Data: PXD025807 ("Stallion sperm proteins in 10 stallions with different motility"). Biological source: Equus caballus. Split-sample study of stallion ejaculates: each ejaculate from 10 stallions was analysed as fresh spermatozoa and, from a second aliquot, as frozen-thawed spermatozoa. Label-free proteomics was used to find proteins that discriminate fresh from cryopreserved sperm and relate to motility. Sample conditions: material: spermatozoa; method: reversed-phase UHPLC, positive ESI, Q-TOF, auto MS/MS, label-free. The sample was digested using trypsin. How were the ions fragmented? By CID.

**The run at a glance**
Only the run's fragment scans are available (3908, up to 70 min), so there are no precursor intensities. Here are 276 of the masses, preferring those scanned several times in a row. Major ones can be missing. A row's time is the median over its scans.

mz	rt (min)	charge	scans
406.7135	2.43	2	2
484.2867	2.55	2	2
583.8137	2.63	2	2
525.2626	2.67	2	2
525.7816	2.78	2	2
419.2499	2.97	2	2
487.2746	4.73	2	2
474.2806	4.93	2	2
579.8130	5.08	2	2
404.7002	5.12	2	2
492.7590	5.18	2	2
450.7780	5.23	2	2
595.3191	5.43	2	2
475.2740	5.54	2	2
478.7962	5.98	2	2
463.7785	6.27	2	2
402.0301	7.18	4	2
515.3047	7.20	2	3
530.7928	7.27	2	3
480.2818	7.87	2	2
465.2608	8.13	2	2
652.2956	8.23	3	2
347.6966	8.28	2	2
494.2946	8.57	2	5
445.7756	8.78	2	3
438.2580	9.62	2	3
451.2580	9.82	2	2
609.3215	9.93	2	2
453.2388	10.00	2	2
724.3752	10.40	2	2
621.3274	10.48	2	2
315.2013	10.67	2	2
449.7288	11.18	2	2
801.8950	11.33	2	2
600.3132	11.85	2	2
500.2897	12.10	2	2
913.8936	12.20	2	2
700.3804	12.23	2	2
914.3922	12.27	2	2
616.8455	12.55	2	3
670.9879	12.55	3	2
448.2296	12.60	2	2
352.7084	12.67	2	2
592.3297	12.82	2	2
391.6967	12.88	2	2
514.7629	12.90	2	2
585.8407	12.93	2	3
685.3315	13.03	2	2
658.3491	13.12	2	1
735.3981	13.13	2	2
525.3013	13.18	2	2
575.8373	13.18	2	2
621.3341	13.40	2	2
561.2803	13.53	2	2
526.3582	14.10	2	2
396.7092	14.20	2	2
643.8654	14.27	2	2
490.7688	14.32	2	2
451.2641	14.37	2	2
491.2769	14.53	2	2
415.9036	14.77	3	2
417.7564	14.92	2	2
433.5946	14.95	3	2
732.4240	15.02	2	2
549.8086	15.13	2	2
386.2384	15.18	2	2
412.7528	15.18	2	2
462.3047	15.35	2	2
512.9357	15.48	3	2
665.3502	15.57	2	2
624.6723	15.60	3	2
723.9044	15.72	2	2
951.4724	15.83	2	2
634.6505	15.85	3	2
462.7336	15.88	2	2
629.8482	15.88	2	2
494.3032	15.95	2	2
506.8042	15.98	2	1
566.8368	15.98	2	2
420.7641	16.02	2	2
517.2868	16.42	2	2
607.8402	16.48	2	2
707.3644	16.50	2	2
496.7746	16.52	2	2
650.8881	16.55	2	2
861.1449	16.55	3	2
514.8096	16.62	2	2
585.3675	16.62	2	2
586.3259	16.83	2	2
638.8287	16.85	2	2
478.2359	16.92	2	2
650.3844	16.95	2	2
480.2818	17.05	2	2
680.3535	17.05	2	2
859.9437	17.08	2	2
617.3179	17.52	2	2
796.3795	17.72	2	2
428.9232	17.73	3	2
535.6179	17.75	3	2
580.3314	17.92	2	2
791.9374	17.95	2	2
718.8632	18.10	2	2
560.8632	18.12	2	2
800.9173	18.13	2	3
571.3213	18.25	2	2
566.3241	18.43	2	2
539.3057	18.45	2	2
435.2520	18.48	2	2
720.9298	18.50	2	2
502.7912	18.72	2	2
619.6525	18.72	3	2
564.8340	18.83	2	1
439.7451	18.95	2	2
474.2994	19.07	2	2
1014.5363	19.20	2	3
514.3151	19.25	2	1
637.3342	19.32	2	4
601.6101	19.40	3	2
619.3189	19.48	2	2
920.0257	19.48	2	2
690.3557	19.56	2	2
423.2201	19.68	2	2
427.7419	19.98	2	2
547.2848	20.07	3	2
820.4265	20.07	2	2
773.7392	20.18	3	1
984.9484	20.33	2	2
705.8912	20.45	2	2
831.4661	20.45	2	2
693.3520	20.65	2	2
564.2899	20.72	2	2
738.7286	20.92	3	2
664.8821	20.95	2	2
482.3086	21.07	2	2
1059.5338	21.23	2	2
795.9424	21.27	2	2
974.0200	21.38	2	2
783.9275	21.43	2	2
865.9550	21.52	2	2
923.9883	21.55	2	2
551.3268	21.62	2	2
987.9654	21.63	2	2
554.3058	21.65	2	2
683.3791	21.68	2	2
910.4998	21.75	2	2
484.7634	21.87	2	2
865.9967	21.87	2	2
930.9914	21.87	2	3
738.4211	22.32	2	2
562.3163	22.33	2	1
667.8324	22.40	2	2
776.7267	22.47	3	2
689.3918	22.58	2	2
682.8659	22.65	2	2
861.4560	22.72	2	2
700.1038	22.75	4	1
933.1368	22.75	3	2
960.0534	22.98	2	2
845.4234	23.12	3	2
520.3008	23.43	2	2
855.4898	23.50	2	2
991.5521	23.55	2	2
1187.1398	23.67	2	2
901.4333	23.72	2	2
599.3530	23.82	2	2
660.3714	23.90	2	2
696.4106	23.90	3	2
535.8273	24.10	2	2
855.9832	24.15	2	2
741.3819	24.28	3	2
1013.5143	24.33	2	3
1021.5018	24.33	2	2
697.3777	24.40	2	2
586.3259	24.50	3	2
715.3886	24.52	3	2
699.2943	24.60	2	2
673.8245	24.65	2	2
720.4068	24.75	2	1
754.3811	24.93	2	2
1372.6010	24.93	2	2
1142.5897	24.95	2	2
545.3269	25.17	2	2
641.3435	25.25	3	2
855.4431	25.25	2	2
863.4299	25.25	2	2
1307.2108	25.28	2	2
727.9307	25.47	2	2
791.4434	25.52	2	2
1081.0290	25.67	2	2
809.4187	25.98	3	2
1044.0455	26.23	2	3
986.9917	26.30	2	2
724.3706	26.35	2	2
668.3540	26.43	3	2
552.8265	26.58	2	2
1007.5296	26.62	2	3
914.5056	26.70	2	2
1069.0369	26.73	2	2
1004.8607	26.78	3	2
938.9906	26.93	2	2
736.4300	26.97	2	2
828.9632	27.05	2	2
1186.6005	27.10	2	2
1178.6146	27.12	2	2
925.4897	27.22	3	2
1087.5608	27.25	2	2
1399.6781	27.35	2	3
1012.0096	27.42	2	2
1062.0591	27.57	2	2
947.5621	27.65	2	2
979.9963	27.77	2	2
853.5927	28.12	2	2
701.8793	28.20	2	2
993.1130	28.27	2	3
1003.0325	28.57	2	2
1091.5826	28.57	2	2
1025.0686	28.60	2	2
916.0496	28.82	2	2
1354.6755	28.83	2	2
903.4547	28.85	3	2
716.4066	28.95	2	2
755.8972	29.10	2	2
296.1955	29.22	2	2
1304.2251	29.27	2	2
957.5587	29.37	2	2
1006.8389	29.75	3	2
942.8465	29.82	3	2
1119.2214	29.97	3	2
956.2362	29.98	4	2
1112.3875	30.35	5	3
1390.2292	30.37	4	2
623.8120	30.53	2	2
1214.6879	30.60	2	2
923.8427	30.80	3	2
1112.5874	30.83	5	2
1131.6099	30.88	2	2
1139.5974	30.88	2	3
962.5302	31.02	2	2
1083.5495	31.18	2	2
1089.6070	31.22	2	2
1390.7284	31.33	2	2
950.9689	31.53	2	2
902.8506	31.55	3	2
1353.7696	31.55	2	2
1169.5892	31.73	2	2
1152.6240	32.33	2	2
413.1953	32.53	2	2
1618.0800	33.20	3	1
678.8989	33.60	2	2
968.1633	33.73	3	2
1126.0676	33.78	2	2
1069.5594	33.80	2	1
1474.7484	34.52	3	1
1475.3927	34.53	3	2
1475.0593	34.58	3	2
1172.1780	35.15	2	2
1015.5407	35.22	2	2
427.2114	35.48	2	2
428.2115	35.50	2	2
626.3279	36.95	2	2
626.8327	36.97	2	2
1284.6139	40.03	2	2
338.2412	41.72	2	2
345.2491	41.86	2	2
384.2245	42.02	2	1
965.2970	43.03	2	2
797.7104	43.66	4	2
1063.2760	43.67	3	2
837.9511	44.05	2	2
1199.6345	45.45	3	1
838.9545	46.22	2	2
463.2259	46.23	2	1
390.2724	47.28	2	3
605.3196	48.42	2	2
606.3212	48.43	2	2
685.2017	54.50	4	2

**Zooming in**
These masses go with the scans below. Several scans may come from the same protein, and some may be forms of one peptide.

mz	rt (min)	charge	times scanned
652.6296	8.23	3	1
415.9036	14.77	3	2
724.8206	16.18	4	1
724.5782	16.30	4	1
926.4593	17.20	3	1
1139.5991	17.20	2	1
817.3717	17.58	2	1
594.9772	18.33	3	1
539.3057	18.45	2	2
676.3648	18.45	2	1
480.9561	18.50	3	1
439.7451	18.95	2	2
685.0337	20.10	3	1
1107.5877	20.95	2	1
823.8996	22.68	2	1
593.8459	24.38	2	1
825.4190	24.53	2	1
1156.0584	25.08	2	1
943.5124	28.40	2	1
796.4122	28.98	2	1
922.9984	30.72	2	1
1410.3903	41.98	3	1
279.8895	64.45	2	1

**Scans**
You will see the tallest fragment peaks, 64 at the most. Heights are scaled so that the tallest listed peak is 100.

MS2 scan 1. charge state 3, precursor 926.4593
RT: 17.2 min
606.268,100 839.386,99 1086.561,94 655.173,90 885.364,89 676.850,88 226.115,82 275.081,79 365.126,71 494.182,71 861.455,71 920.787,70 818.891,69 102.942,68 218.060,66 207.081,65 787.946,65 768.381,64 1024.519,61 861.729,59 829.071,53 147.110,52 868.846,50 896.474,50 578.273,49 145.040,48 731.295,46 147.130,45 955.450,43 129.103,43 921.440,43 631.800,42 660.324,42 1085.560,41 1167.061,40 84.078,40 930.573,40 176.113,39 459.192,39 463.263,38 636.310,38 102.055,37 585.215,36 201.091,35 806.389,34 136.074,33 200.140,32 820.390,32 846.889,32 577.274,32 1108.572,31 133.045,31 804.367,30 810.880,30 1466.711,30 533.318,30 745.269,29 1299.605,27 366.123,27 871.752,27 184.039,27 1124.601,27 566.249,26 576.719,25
Peak annotations:
m/z 147.110: y1 +K
m/z 839.386: y7
m/z 1024.519: y9 +GK
m/z 1086.561: y20^2
m/z 218.060: b2 +C[+57.0215]G
m/z 365.126: b3 +F
m/z 606.268: b6 +AGL
m/z 1466.711: b14
m/z 129.103: y1-H2O
m/z 200.140: y2-H2O
m/z 631.800: b12-H2O^2
m/z 768.381: b15-H2O^2
m/z 818.891: b16-H2O^2
m/z 133.045: a1
m/z 578.273: a6
m/z 920.787: precursor-NH3^3
m/z 636.310: PTHNVS internal
m/z 102.055: E immonium
m/z 136.074: Y immonium
Proposed sequence: C[+57.0215]GFAGLPKPTHNVSSTVGKPYMETAK (0.90)
Protein: Actin-like protein 7A (ACTL7A, F6R304)

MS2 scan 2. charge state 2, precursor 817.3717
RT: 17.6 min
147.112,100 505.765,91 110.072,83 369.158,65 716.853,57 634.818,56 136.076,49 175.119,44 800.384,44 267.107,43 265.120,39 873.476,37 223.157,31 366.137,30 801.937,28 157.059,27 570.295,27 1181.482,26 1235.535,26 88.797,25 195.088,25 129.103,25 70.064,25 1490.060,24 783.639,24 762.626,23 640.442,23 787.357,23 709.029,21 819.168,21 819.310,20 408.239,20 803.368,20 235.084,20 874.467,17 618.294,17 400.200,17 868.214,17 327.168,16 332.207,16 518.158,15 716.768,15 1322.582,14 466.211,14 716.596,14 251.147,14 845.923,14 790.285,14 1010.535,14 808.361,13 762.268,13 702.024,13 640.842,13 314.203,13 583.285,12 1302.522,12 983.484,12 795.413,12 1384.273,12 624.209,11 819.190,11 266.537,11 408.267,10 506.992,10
Peak annotations:
m/z 175.119: y1 +R
m/z 873.476: y7
m/z 1010.535: y8 +H
m/z 505.765: y8^2
m/z 570.295: y9^2 +E
m/z 634.818: y10^2 +E
m/z 366.137: b3 +SDY
m/z 624.209: b5 +EE
m/z 1322.582: b11
m/z 408.239: y3-NH3
m/z 808.361: precursor-H2O^2
m/z 70.064: P immonium
m/z 110.072: H immonium
m/z 136.076: Y immonium
Proposed sequence: SDYEEHGPFFLHR (0.98)
Protein: Actin-like protein 7A (ACTL7A, F6R304)

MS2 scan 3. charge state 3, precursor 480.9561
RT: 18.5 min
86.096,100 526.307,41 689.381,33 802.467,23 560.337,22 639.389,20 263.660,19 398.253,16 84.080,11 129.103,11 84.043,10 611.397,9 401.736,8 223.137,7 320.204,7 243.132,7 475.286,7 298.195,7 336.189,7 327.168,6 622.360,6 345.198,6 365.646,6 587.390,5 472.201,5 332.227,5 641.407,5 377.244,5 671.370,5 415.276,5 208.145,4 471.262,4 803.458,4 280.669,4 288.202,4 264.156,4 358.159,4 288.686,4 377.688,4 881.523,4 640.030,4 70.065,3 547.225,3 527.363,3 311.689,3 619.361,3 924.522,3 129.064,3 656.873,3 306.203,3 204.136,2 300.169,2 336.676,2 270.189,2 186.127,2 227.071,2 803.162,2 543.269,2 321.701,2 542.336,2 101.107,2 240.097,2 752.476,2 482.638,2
Peak annotations:
m/z 204.136: y2 +GK
m/z 332.227: y3 +K
m/z 560.337: y5 +DL
m/z 280.669: y5^2
m/z 689.381: y6 +E
m/z 345.198: y6^2
m/z 802.467: y7 +I
m/z 401.736: y7^2
m/z 270.189: b2 +RL
m/z 398.253: b3 +Q
m/z 526.307: b4 +Q
m/z 263.660: b4^2
m/z 639.389: b5 +L
m/z 320.204: b5^2
m/z 752.476: b6 +I
m/z 881.523: b7 +E
m/z 619.361: b10^2 +DLK
m/z 129.103: y1-H2O
m/z 542.336: y5-H2O
m/z 671.370: y6-H2O
m/z 336.189: y6-H2O^2
m/z 336.676: y6-NH3^2
m/z 622.360: b5-NH3
m/z 311.689: b5-NH3^2
m/z 611.397: a5
m/z 475.286: precursor-NH3^3
m/z 243.132: IE internal
m/z 358.159: IED internal
m/z 84.043: E-H2O immonium
m/z 84.080: K-NH3 immonium
m/z 86.096: L/I immonium
m/z 101.107: K immonium
Proposed sequence: RLQQLIEDLKGK (0.99)
Protein: Acrosin (ACR, F6ZRT9)

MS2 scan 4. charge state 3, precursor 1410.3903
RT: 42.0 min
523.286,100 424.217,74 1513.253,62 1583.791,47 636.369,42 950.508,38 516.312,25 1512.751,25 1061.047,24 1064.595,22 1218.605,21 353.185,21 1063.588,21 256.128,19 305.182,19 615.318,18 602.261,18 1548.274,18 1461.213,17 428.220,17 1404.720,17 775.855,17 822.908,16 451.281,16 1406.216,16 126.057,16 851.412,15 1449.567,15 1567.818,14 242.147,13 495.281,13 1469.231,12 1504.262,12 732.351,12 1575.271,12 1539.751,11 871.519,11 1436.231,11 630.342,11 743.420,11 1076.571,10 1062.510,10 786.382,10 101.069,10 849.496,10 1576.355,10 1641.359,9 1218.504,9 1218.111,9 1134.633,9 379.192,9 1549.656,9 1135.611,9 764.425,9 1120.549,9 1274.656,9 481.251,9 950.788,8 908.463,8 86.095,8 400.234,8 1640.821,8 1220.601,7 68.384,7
Peak annotations:
m/z 305.182: y3 +SAK
m/z 630.342: y6 +PEV
m/z 743.420: y7 +L
m/z 871.519: y8 +K
m/z 1062.510: y19^2
m/z 1218.111: y22^2 +PTL
m/z 1274.656: y23^2 +I
m/z 1469.231: y26^2 +QFN
m/z 1512.751: y27^2 +S
m/z 1548.274: y28^2 +A
m/z 1583.791: y29^2 +A
m/z 353.185: b3 +[-17.0265]-QLQ
m/z 424.217: b4 +A
m/z 523.286: b5 +V
m/z 636.369: b6 +L
m/z 764.425: b7 +Q
m/z 950.508: b8 +W
m/z 1063.588: b9 +I
m/z 1134.633: b10 +A
m/z 1567.818: b14
m/z 1539.751: y28-NH3^2
m/z 1575.271: y29-NH3^2
m/z 1404.720: precursor-NH3^3
m/z 242.147: LQ internal
m/z 86.095: L/I immonium
m/z 101.069: Q immonium
m/z 1064.595: b9 M+1
m/z 1218.605: y22^2 M+1
m/z 1513.253: y27^2 M+1
Proposed sequence: [-17.0265]-QLQAVLQWIAASQFNIPTLYFLGDDDGQLEKLPEVSAK (0.90)
Protein: A-kinase anchoring protein 4 (AKAP4, F6Y5Z4)

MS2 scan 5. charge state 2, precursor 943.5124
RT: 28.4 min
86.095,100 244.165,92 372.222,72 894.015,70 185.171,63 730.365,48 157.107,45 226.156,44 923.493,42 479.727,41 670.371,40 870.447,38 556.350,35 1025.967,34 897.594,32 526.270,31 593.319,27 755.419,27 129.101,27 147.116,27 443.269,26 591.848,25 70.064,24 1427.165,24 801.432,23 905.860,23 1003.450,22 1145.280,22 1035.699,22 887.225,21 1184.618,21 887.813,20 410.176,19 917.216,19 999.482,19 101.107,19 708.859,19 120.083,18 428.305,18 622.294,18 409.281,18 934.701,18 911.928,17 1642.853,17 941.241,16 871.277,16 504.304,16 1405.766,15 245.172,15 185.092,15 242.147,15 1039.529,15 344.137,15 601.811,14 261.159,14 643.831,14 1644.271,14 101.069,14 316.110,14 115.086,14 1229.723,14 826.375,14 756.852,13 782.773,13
Peak annotations:
m/z 244.165: y2 +PK
m/z 372.222: y4 +GA
m/z 443.269: y5 +A
m/z 556.350: y6 +L
m/z 755.419: b6
m/z 870.447: b7 +D
m/z 999.482: b8 +E
m/z 1642.853: b15
m/z 129.101: y1-H2O
m/z 226.156: y2-H2O
m/z 70.064: P immonium
m/z 86.095: L/I immonium
m/z 101.107: K immonium
m/z 120.083: F immonium
Proposed sequence: RWGLEIDEALFLAGAPK (0.90)
Protein: 5'-nucleotidase, cytosolic IB (NT5C1B, F7AJ59)

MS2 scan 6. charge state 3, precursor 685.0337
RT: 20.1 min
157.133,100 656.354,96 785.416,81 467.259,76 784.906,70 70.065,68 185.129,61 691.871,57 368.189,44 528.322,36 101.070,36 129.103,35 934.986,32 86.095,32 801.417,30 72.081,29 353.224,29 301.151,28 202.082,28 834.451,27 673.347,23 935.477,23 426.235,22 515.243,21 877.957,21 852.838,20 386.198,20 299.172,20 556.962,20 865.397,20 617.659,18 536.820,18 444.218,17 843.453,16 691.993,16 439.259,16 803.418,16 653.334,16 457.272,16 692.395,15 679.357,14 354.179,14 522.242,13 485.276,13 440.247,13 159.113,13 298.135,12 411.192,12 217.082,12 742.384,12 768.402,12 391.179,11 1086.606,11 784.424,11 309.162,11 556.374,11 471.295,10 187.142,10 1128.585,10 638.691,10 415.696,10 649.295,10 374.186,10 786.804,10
Peak annotations:
m/z 471.295: y4
m/z 528.322: y5 +G
m/z 801.417: y8 +TGD
m/z 1086.606: y11 +TAI
m/z 656.354: y13^2 +PQ
m/z 691.871: y14^2 +A
m/z 784.906: y15^2 +W
m/z 834.451: y16^2 +V
m/z 877.957: y17^2 +S
m/z 934.986: y18^2 +N
m/z 185.129: b2 +AL
m/z 299.172: b3 +N
m/z 386.198: b4 +S
m/z 485.276: b5 +V
m/z 742.384: b7 +WA
m/z 368.189: b4-H2O
m/z 467.259: b5-H2O
m/z 653.334: b6-H2O
m/z 157.133: a2
m/z 679.357: precursor-NH3^3
m/z 202.082: NS internal
m/z 301.151: NSV internal
m/z 70.065: P immonium
m/z 72.081: V immonium
m/z 86.095: L/I immonium
m/z 101.070: Q immonium
Proposed sequence: ALNSVWAPQTAITGDGPAKR (0.99)
Protein: Actin-like protein 7A (ACTL7A, F6R304)

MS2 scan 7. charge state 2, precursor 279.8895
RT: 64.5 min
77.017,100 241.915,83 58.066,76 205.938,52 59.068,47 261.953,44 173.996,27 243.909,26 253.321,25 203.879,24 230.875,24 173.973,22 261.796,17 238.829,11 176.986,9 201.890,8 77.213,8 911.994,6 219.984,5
Peak annotations: none
Proposed sequence: unknown

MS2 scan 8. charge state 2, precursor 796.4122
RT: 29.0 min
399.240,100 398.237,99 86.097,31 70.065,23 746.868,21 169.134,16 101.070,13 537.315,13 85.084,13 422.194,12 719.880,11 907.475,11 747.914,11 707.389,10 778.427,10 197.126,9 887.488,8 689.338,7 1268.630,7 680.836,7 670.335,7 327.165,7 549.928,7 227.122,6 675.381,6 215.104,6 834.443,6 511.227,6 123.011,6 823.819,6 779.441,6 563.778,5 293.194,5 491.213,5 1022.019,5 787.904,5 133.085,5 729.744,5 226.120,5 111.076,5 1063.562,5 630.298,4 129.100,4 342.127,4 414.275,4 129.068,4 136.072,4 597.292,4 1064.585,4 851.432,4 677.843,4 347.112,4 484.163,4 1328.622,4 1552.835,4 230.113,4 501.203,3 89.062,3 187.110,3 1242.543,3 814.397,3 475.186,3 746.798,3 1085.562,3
Peak annotations:
m/z 707.389: y6
m/z 778.427: y7 +A
m/z 1063.562: y9 +WV
m/z 746.868: y13^2
m/z 197.126: b2 +VP
m/z 814.397: b7
m/z 689.338: y12-H2O^2
m/z 511.227: b5-H2O
m/z 169.134: a2
m/z 787.904: precursor-NH3^2
m/z 327.165: PQT internal
m/z 70.065: P immonium
m/z 86.097: L/I immonium
m/z 101.070: Q immonium
Proposed sequence: VPQTCWVAGWGFLK (0.45)
Protein: Acrosin (ACR, F6ZRT9), if the peptide is right

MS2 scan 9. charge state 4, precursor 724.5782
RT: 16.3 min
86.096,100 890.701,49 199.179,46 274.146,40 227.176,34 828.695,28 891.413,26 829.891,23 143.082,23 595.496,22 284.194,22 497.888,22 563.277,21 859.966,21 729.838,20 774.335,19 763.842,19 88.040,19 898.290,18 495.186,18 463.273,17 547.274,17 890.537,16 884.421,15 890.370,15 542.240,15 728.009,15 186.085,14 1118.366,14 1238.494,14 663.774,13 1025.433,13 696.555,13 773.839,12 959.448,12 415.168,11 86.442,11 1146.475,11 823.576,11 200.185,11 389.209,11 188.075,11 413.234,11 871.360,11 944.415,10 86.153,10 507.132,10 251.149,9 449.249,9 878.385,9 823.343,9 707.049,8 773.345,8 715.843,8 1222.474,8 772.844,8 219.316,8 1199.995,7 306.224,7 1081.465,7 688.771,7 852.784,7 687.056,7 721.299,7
Peak annotations:
m/z 547.274: y5
m/z 274.146: y5^2
m/z 772.844: y14^2
m/z 944.415: y17^2 +DDI
m/z 1081.465: y19^2 +NC[+57.0215]
m/z 721.299: y19^3
m/z 871.360: y23^3
m/z 890.370: y24^3 +G
m/z 227.176: b2 +LL
m/z 284.194: b3 +G
m/z 413.234: b4 +E
m/z 1238.494: b11
m/z 563.277: y10-NH3^2
m/z 763.842: y14-H2O^2
m/z 878.385: y16-NH3^2
m/z 1146.475: y20-NH3^2
m/z 199.179: a2
m/z 86.096: L/I immonium
m/z 88.040: D immonium
m/z 200.185: a2 M+1
m/z 773.345: y14^2 M+1
Proposed sequence: LLGESSFNC[+57.0215]DDISEGENKHSEPSTSR (0.90)
Protein: A-kinase anchoring protein 4 (AKAP4, F6Y5Z4)

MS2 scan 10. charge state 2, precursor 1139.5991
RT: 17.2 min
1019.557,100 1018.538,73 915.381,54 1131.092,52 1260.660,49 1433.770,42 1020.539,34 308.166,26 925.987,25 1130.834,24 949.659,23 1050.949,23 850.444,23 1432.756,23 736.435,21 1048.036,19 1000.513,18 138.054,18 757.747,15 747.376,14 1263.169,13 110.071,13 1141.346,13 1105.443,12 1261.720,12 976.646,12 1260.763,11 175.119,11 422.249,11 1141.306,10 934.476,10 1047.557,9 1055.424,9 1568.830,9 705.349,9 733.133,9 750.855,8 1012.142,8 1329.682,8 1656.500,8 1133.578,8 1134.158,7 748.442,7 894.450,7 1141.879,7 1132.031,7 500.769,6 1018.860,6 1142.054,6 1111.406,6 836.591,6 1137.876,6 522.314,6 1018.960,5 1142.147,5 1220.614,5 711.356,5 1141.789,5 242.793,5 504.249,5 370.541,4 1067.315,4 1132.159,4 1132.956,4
Peak annotations:
m/z 175.119: y1 +R
m/z 711.356: y6
m/z 1018.538: y9 +PPL
m/z 1133.578: y10 +D
m/z 1220.614: y11 +S
m/z 1432.756: y13 +LV
m/z 934.476: y17^2
m/z 1047.557: y19^2 +PE
m/z 747.376: b7
m/z 1260.660: b12
m/z 1000.513: y9-H2O
m/z 925.987: y17-NH3^2
m/z 1131.092: precursor-NH3^2
m/z 110.071: H immonium
Proposed sequence: IAPEQHAVLVSDPPLSPHTNR (0.90)
Protein: Actin-like protein 7A (ACTL7A, F6R304)

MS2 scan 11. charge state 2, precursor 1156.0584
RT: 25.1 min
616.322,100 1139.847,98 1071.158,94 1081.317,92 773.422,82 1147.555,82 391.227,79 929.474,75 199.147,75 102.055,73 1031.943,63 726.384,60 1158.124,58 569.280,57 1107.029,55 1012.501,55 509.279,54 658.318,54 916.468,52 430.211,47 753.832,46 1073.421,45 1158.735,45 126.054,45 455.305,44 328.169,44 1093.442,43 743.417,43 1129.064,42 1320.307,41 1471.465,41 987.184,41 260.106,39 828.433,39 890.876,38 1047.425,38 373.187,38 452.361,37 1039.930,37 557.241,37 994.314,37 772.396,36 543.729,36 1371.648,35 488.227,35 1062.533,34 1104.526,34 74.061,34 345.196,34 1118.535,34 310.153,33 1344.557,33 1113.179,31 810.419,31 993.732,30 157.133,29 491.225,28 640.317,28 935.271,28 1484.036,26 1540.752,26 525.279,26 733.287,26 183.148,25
Peak annotations:
m/z 616.322: y5
m/z 772.396: y7 +GV
m/z 1118.535: y10 +SC[+57.0215]V
m/z 260.106: b3 +GMA
m/z 373.187: b4 +I
m/z 430.211: b5 +G
m/z 658.318: b7 +ID
m/z 828.433: b9 +LG
m/z 929.474: b10 +T
m/z 525.279: b6-H2O
m/z 640.317: b7-H2O
m/z 810.419: b9-H2O
m/z 1012.501: b11-H2O
m/z 345.196: a4
m/z 1147.555: precursor-NH3^2
Proposed sequence: GMAIGIDLGTTYSC[+57.0215]VGVFQHGK (0.90)
Protein: Heat shock 70 kDa protein 1-like (HSPA1L, F7D7T6)

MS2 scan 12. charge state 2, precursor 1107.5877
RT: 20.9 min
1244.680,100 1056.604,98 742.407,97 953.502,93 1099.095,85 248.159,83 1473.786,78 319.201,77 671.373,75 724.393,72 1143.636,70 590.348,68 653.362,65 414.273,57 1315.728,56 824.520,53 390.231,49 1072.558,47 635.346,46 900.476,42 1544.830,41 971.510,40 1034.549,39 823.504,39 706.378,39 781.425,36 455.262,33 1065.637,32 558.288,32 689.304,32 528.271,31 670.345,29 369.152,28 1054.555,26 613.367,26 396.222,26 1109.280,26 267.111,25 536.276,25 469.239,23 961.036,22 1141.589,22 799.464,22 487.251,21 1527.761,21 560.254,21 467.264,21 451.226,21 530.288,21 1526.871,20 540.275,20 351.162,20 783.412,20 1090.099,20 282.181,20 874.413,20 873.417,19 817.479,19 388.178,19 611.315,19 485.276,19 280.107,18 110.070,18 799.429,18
Peak annotations:
m/z 414.273: y4
m/z 613.367: y6 +AQ
m/z 823.504: y8 +PL
m/z 1065.637: y10 +NK
m/z 671.373: y12^2 +FE
m/z 560.254: b4
m/z 689.304: b5 +E
m/z 873.417: b7 +AL
m/z 1034.549: b18^2
m/z 1099.095: precursor-NH3^2
m/z 110.070: H immonium
m/z 874.413: b7 M+1
Proposed sequence: FFQHEALFENKPLAQGPLK (0.90)
Protein: 5'-nucleotidase, cytosolic IB (NT5C1B, F7AJ59)
Likely also present: GAATSVAIAGTATSPAAGAVSLAATK/2 at m/z 1108.10, with y2 248.159, b6 487.251, b7 558.288, y6 590.348, b9 742.407, b10 799.429, y9 817.479, b11 900.476, b12 971.510, y12 1056.604, b13 1072.558, y13 1143.636, y14 1244.680, y15 1315.728, y17 1473.786, y18 1544.830

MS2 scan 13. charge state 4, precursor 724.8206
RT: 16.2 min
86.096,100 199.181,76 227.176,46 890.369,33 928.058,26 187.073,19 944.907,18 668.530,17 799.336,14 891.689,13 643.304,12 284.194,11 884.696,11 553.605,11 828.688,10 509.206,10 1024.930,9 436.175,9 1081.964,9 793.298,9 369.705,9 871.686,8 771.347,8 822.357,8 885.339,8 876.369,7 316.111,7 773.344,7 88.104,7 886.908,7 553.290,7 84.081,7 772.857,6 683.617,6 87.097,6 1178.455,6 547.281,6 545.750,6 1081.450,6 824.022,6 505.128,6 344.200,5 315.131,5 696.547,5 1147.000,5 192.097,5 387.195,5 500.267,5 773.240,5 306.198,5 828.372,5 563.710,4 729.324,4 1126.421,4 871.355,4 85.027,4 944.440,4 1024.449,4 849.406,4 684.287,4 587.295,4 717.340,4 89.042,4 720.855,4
Peak annotations:
m/z 547.281: y5
m/z 773.344: y14^2
m/z 944.907: y17^2 +DDI
m/z 1024.930: y18^2 +C[+57.0215]
m/z 683.617: y18^3
m/z 1081.964: y19^2 +N
m/z 828.688: y22^3 +SSF
m/z 871.686: y23^3 +E
m/z 696.547: y25^4 +LG
m/z 227.176: b2 +LL
m/z 284.194: b3 +G
m/z 500.267: b5 +ES
m/z 587.295: b6 +S
m/z 199.181: a2
m/z 316.111: EGE internal
m/z 84.081: K-NH3 immonium
m/z 86.096: L/I immonium
Proposed sequence: LLGESSFNC[+57.0215]DDISEGEN[+0.9840]KHSEPSTSR (0.20); LLGESSFN[+0.9840]C[+57.0215]DDISEGENKHSEPSTSR (0.20); LLGESSFNC[+57.0215]DDISEGENKHSEPSTSR via the M+1 peak (0.20)
Protein: A-kinase anchoring protein 4 (AKAP4, F6Y5Z4), if the peptide is right

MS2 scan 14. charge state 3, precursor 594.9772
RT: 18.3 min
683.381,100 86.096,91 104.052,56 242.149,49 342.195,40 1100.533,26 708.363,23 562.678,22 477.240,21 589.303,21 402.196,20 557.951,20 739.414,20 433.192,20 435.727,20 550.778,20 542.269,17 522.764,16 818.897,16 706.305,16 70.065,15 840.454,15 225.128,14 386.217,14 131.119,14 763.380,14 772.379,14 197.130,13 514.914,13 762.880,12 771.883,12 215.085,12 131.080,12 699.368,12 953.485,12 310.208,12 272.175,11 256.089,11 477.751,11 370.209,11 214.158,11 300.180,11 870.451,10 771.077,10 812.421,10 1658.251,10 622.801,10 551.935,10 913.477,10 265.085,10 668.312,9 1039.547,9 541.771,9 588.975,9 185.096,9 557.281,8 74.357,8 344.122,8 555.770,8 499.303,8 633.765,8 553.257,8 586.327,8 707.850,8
Peak annotations:
m/z 272.175: y2 +PR
m/z 386.217: y3 +N
m/z 499.303: y4 +L
m/z 586.327: y5 +S
m/z 683.381: y6 +P
m/z 342.195: y6^2
m/z 812.421: y7 +E
m/z 913.477: y8 +T
m/z 522.764: y9^2 +M
m/z 739.414: b7
m/z 370.209: b7^2
m/z 870.451: b8 +M
m/z 435.727: b8^2
m/z 1100.533: b10 +TE
m/z 550.778: b10^2
m/z 699.368: b13^2 +PSL
m/z 185.096: y3-NH3^2
m/z 256.089: b3-H2O
m/z 953.485: b9-H2O
m/z 477.240: b9-H2O^2
m/z 541.771: b10-H2O^2
m/z 542.269: b10-NH3^2
m/z 131.080: a2
m/z 588.975: precursor-H2O^3
m/z 589.303: precursor-NH3^3
m/z 197.130: PV internal
m/z 70.065: P immonium
m/z 86.096: L/I immonium
m/z 104.052: M immonium
Proposed sequence: ASDRPVLMTEPSLNPR (0.99)
Protein: Actin related protein T2 (ACTRT2, F7DVW3)

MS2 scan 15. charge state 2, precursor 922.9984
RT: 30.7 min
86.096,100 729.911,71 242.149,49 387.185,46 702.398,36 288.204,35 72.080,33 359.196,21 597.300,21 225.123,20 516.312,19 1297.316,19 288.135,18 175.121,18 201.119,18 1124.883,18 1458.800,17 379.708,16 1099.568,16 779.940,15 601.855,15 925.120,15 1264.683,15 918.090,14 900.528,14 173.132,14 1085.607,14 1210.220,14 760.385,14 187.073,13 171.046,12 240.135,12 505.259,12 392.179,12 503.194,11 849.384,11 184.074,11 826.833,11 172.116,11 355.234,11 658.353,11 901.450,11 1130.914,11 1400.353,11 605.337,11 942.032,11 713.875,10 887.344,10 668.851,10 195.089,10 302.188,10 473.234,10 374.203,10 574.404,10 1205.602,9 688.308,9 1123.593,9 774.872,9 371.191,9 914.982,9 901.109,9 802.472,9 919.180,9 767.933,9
Peak annotations:
m/z 175.121: y1 +R
m/z 288.204: y2 +L
m/z 516.312: y4 +LD
m/z 702.398: y5 +W
m/z 900.528: y7 +VV
m/z 1085.607: y9 +NA
m/z 1458.800: y12 +PLY
m/z 729.911: y12^2
m/z 201.119: b2 +VT
m/z 387.185: b4 +GE
m/z 760.385: b7 +PLY
m/z 240.135: b3-H2O
m/z 173.132: a2
m/z 658.353: PLYNAV internal
m/z 72.080: V immonium
m/z 86.096: L/I immonium
Proposed sequence: VTGEPLYNAVVWLDLR (0.99)
Protein: glycerol kinase (GK2, F6UEE0)

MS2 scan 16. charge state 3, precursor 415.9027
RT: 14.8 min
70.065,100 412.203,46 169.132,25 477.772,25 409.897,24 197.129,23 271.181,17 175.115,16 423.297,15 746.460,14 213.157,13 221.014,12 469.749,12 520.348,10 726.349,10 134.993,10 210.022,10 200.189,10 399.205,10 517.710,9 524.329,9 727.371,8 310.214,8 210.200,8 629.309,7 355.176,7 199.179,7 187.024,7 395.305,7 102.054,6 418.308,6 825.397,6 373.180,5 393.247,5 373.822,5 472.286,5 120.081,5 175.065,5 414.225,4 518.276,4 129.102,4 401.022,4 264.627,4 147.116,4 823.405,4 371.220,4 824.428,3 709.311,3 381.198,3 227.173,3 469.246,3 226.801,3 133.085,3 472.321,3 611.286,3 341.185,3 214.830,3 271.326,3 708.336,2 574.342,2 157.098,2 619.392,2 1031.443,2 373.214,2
Peak annotations:
m/z 399.205: y3 +HSR
m/z 264.627: y4^2 +E
m/z 629.309: y5 +T
m/z 726.349: y6 +P
m/z 823.405: y7 +P
m/z 412.203: y7^2
m/z 197.129: b2 +PV
m/z 310.214: b3 +L
m/z 423.297: b4 +I
m/z 520.348: b5 +P
m/z 381.198: y3-H2O
m/z 611.286: y5-H2O
m/z 708.336: y6-H2O
m/z 169.132: a2
m/z 409.897: precursor-H2O^3
m/z 199.179: LI-CO internal
m/z 227.173: LI internal
m/z 70.065: P immonium
m/z 102.054: E immonium
Proposed sequence: PVLIPPTEHSR (0.99)
Protein: Coiled-coil domain containing 105 (CCDC105, A0A3Q2HKU9)

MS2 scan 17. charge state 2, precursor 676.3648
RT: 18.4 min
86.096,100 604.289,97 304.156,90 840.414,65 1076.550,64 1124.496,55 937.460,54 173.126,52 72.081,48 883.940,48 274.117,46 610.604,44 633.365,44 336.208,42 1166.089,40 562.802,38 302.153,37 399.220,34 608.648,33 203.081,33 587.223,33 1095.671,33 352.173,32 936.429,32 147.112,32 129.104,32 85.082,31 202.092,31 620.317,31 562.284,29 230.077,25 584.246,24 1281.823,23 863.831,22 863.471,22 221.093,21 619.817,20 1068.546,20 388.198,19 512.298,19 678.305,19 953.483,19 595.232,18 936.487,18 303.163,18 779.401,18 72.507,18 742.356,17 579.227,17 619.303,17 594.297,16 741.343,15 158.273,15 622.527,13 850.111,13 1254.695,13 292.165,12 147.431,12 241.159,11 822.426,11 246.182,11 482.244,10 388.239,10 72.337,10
Peak annotations:
m/z 147.112: y1 +K
m/z 604.289: y5
m/z 741.343: y6 +H
m/z 840.414: y7 +V
m/z 953.483: y8 +L
m/z 1068.546: y9 +D
m/z 619.817: y11^2 +GI
m/z 399.220: b4
m/z 512.298: b5 +L
m/z 863.471: b8 +VHD
m/z 1076.550: b10 +NV
m/z 822.426: y7-H2O
m/z 936.487: y8-NH3
m/z 594.297: b11-H2O^2
m/z 72.081: V immonium
m/z 86.096: L/I immonium
m/z 620.317: y11^2 M+1
Proposed sequence: IGIDLVHDNVEK (0.99)
Protein: Tektin (TEKT5, F6V3B0)

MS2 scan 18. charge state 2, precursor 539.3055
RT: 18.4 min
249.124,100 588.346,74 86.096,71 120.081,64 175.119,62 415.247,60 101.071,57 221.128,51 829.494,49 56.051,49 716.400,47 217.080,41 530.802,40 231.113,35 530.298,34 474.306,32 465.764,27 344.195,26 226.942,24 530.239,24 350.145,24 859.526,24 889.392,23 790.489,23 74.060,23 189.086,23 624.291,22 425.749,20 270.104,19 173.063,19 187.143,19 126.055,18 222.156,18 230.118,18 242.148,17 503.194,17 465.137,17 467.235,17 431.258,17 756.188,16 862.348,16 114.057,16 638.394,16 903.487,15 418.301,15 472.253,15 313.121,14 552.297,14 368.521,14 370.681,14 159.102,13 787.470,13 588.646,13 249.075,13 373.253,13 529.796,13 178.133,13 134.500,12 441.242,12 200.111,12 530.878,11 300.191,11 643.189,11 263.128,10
Peak annotations:
m/z 175.119: y1 +R
m/z 373.253: y3 +VV
m/z 474.306: y4 +T
m/z 588.346: y5 +N
m/z 716.400: y6 +Q
m/z 829.494: y7 +L
m/z 415.247: y7^2
m/z 465.764: y8^2 +T
m/z 249.124: b2 +FT
m/z 903.487: b8
m/z 231.113: b2-H2O
m/z 344.195: b3-H2O
m/z 472.253: b4-H2O
m/z 221.128: a2
m/z 530.298: precursor-H2O^2
m/z 530.802: precursor-NH3^2
m/z 242.148: LQ internal
m/z 300.191: TVV internal
m/z 74.060: T immonium
m/z 86.096: L/I immonium
m/z 101.071: Q immonium
m/z 120.081: F immonium
Proposed sequence: FTLQNTVVR (0.99)
Protein: ATP binding cassette subfamily A member 14 (ABCA14, F6UX18)

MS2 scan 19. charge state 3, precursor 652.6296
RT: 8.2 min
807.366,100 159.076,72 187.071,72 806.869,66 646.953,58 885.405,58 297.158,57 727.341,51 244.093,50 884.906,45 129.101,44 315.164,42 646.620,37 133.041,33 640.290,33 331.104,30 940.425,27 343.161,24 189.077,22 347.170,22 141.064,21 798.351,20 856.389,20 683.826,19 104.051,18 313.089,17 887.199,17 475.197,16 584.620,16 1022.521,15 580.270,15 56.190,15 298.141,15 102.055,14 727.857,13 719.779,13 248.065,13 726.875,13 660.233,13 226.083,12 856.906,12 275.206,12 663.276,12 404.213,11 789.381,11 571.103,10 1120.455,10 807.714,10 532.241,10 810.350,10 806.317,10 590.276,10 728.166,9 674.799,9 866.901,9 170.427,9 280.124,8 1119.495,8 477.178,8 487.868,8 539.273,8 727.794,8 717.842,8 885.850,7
Peak annotations:
m/z 275.206: y2 +KK
m/z 404.213: y6^2
m/z 1022.521: y8 +SQ
m/z 683.826: y11^2 +TQN[+0.9840]
m/z 727.341: y12^2 +S
m/z 807.366: y13^2 +C[+57.0215]
m/z 856.906: y14^2 +V
m/z 885.405: y15^2 +G
m/z 187.071: b2 +GE
m/z 244.093: b3 +G
m/z 343.161: b4 +V
m/z 129.101: y1-H2O
m/z 798.351: y13-H2O^2
m/z 226.083: b3-H2O
m/z 159.076: a2
m/z 315.164: a4
m/z 646.620: precursor-H2O^3
m/z 646.953: precursor-NH3^3
m/z 477.178: C[+57.0215]STQ internal
m/z 102.055: E immonium
m/z 104.051: M immonium
m/z 133.041: C(cam) immonium
Proposed sequence: GEGVC[+57.0215]STQN[+0.9840]SQQC[+57.0215]MLKK (0.60); GEGVC[+57.0215]STQ[+0.9840]NSQQC[+57.0215]MLKK (0.30)
Protein: Acrosomal vesicle protein 1 (ACRV1, A0A3Q2I040)

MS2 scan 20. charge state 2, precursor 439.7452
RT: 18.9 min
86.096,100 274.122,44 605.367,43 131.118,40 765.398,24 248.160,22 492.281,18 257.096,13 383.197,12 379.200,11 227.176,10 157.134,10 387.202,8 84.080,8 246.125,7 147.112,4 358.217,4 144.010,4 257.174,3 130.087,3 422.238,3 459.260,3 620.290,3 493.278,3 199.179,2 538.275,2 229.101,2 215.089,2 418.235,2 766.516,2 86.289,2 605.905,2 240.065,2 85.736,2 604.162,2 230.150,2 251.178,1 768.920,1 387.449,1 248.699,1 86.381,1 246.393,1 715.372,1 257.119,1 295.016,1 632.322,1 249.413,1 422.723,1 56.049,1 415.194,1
Peak annotations:
m/z 147.112: y1 +K
m/z 248.160: y2 +T
m/z 379.200: y3 +M
m/z 492.281: y4 +I
m/z 605.367: y5 +L
m/z 765.398: y6 +C[+57.0215]
m/z 274.122: b2 +LC[+57.0215]
m/z 387.202: b3 +L
m/z 130.087: y1-NH3
m/z 230.150: y2-H2O
m/z 246.125: a2
m/z 199.179: LI-CO internal
m/z 227.176: LI internal
m/z 358.217: LIM internal
m/z 459.260: LIMT internal
m/z 84.080: K-NH3 immonium
m/z 86.096: L/I immonium
Proposed sequence: LC[+57.0215]LIMTK (0.99)
Protein: A-kinase anchoring protein 4 (AKAP4, F6Y5Z4)

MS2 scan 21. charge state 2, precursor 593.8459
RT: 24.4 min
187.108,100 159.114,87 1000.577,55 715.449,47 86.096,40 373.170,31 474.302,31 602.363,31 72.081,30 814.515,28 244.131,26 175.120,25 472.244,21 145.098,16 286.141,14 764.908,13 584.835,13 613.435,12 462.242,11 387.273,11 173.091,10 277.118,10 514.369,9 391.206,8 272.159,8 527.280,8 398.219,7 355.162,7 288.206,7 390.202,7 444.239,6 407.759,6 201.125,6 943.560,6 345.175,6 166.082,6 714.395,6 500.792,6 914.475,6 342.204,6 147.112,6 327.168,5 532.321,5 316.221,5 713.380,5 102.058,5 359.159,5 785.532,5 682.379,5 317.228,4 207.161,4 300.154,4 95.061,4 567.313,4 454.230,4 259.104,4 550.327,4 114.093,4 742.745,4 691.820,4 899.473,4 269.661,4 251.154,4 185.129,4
Peak annotations:
m/z 175.120: y1 +R
m/z 288.206: y2 +L
m/z 387.273: y3 +V
m/z 474.302: y4 +S
m/z 602.363: y5 +Q
m/z 715.449: y6 +L
m/z 814.515: y7 +V
m/z 407.759: y7^2
m/z 943.560: y8 +E
m/z 1000.577: y9 +G
m/z 500.792: y9^2
m/z 550.327: y10^2 +V
m/z 187.108: b2 +SV
m/z 244.131: b3 +G
m/z 373.170: b4 +E
m/z 472.244: b5 +V
m/z 713.380: b7 +LQ
m/z 899.473: b9 +SV
m/z 355.162: b4-H2O
m/z 454.230: b5-H2O
m/z 567.313: b6-H2O
m/z 159.114: a2
m/z 345.175: a4
m/z 584.835: precursor-H2O^2
m/z 286.141: VGE internal
m/z 342.204: EVL internal
m/z 72.081: V immonium
m/z 86.096: L/I immonium
Proposed sequence: SVGEVLQSVLR (0.99)
Protein: A-kinase anchoring protein 3 (AKAP3, A0A3Q2HIA1)

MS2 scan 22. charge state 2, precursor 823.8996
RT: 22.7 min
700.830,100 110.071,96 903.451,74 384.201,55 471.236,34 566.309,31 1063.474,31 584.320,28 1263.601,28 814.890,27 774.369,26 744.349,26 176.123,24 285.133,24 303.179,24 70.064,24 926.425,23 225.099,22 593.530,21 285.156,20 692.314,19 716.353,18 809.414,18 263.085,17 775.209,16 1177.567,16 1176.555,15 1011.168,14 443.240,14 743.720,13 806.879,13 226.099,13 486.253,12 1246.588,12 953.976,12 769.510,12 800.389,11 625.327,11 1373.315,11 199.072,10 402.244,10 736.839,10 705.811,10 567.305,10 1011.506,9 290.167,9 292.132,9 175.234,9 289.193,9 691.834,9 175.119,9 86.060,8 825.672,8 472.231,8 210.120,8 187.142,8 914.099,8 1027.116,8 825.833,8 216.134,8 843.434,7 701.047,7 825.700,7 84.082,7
Peak annotations:
m/z 175.119: y1 +R
m/z 303.179: y2 +Q
m/z 402.244: y3 +V
m/z 903.451: y7
m/z 1063.474: y8 +C[+57.0215]
m/z 1176.555: y9 +L
m/z 1263.601: y10 +S
m/z 700.830: y11^2 +H
m/z 774.369: y12^2 +F
m/z 384.201: b3 +VFH
m/z 471.236: b4 +S
m/z 584.320: b5 +L
m/z 744.349: b6 +C[+57.0215]
m/z 736.839: b12^2
m/z 1246.588: y10-NH3
m/z 691.834: y11-H2O^2
m/z 692.314: y11-NH3^2
m/z 566.309: b5-H2O
m/z 443.240: a4
m/z 716.353: a6
m/z 814.890: precursor-H2O^2
m/z 225.099: HS internal
m/z 285.133: FH internal
m/z 70.064: P immonium
m/z 110.071: H immonium
m/z 1177.567: y9 M+1
Proposed sequence: VFHSLC[+57.0215]PMSWVQR (0.99)
Protein: Cytochrome c oxidase subunit 6B2 (GARIN5B, A0A3Q2IBE6)

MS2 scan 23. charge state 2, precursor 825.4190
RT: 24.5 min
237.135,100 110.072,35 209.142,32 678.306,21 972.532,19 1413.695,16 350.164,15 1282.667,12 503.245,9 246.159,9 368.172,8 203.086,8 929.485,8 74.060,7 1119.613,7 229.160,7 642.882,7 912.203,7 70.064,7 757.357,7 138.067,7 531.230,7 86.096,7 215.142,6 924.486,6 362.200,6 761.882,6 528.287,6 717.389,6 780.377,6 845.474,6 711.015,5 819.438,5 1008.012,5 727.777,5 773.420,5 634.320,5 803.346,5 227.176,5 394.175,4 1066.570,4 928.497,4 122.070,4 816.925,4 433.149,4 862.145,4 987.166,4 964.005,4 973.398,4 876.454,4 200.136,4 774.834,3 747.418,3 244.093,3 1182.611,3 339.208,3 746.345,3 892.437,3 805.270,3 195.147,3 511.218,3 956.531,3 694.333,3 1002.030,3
Peak annotations:
m/z 246.159: y2 +AR
m/z 747.418: y7
m/z 972.532: y9 +PQ
m/z 1119.613: y10 +F
m/z 1282.667: y11 +Y
m/z 1413.695: y12 +M
m/z 237.135: b2 +HV
m/z 368.172: b3 +M
m/z 531.230: b4 +Y
m/z 678.306: b5 +F
m/z 350.164: b3-H2O
m/z 757.357: b6-H2O
m/z 694.333: b12-NH3^2
m/z 209.142: a2
m/z 503.245: a4
m/z 203.086: MA internal
m/z 70.064: P immonium
m/z 86.096: L/I immonium
m/z 110.072: H immonium
Proposed sequence: HVMYFPQIVSMAAR (0.90)
Protein: Isochorismatase domain containing 2 (ISOC2, F6TAP4)

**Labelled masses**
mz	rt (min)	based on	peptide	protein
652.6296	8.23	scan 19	GEGVC[+57.0215]STQN[+0.9840]SQQC[+57.0215]MLKK (site uncertain)	ACRV1
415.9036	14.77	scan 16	PVLIPPTEHSR	CCDC105
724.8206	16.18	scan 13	LLGESSFNC[+57.0215]DDISEGEN[+0.9840]KHSEPSTSR (only a guess)	AKAP4, if the peptide is right
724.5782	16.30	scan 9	LLGESSFNC[+57.0215]DDISEGENKHSEPSTSR	AKAP4
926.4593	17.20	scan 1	C[+57.0215]GFAGLPKPTHNVSSTVGKPYMETAK	ACTL7A
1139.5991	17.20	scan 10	IAPEQHAVLVSDPPLSPHTNR	ACTL7A
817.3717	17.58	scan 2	SDYEEHGPFFLHR	ACTL7A
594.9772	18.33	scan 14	ASDRPVLMTEPSLNPR	ACTRT2
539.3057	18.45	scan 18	FTLQNTVVR	ABCA14
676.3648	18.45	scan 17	IGIDLVHDNVEK	TEKT5
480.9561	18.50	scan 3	RLQQLIEDLKGK	ACR
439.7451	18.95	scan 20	LC[+57.0215]LIMTK	AKAP4
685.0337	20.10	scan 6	ALNSVWAPQTAITGDGPAKR	ACTL7A
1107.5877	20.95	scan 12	FFQHEALFENKPLAQGPLK	NT5C1B
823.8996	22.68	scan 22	VFHSLC[+57.0215]PMSWVQR	GARIN5B
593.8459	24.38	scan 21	SVGEVLQSVLR	AKAP3
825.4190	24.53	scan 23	HVMYFPQIVSMAAR	ISOC2
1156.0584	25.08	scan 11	GMAIGIDLGTTYSC[+57.0215]VGVFQHGK	HSPA1L
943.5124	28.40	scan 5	RWGLEIDEALFLAGAPK	NT5C1B
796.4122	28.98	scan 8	VPQTCWVAGWGFLK (only a guess)	ACR, if the peptide is right
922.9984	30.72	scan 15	VTGEPLYNAVVWLDLR	GK2
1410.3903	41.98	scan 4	[-17.0265]-QLQAVLQWIAASQFNIPTLYFLGDDDGQLEKLPEVSAK	AKAP4
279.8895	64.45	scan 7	unknown	-

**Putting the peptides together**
- Scans 1, 2, 6 and 10: 4 peptides of Actin-like protein 7A (ACTL7A, F6R304). These scans cover residues 10-29, 96-121, 173-193 and 433-445 of its 448 residues.
- Scans 4, 9 and 20: 3 peptides of A-kinase anchoring protein 4 (AKAP4, F6Y5Z4). These scans cover residues 629-654, 699-705 and 767-804 of its 848 residues. Scan 13 may belong here too.
- Scans 5 and 12: 2 peptides of 5'-nucleotidase, cytosolic IB (NT5C1B, F7AJ59). These scans cover residues 484-502 and 549-565 of its 608 residues.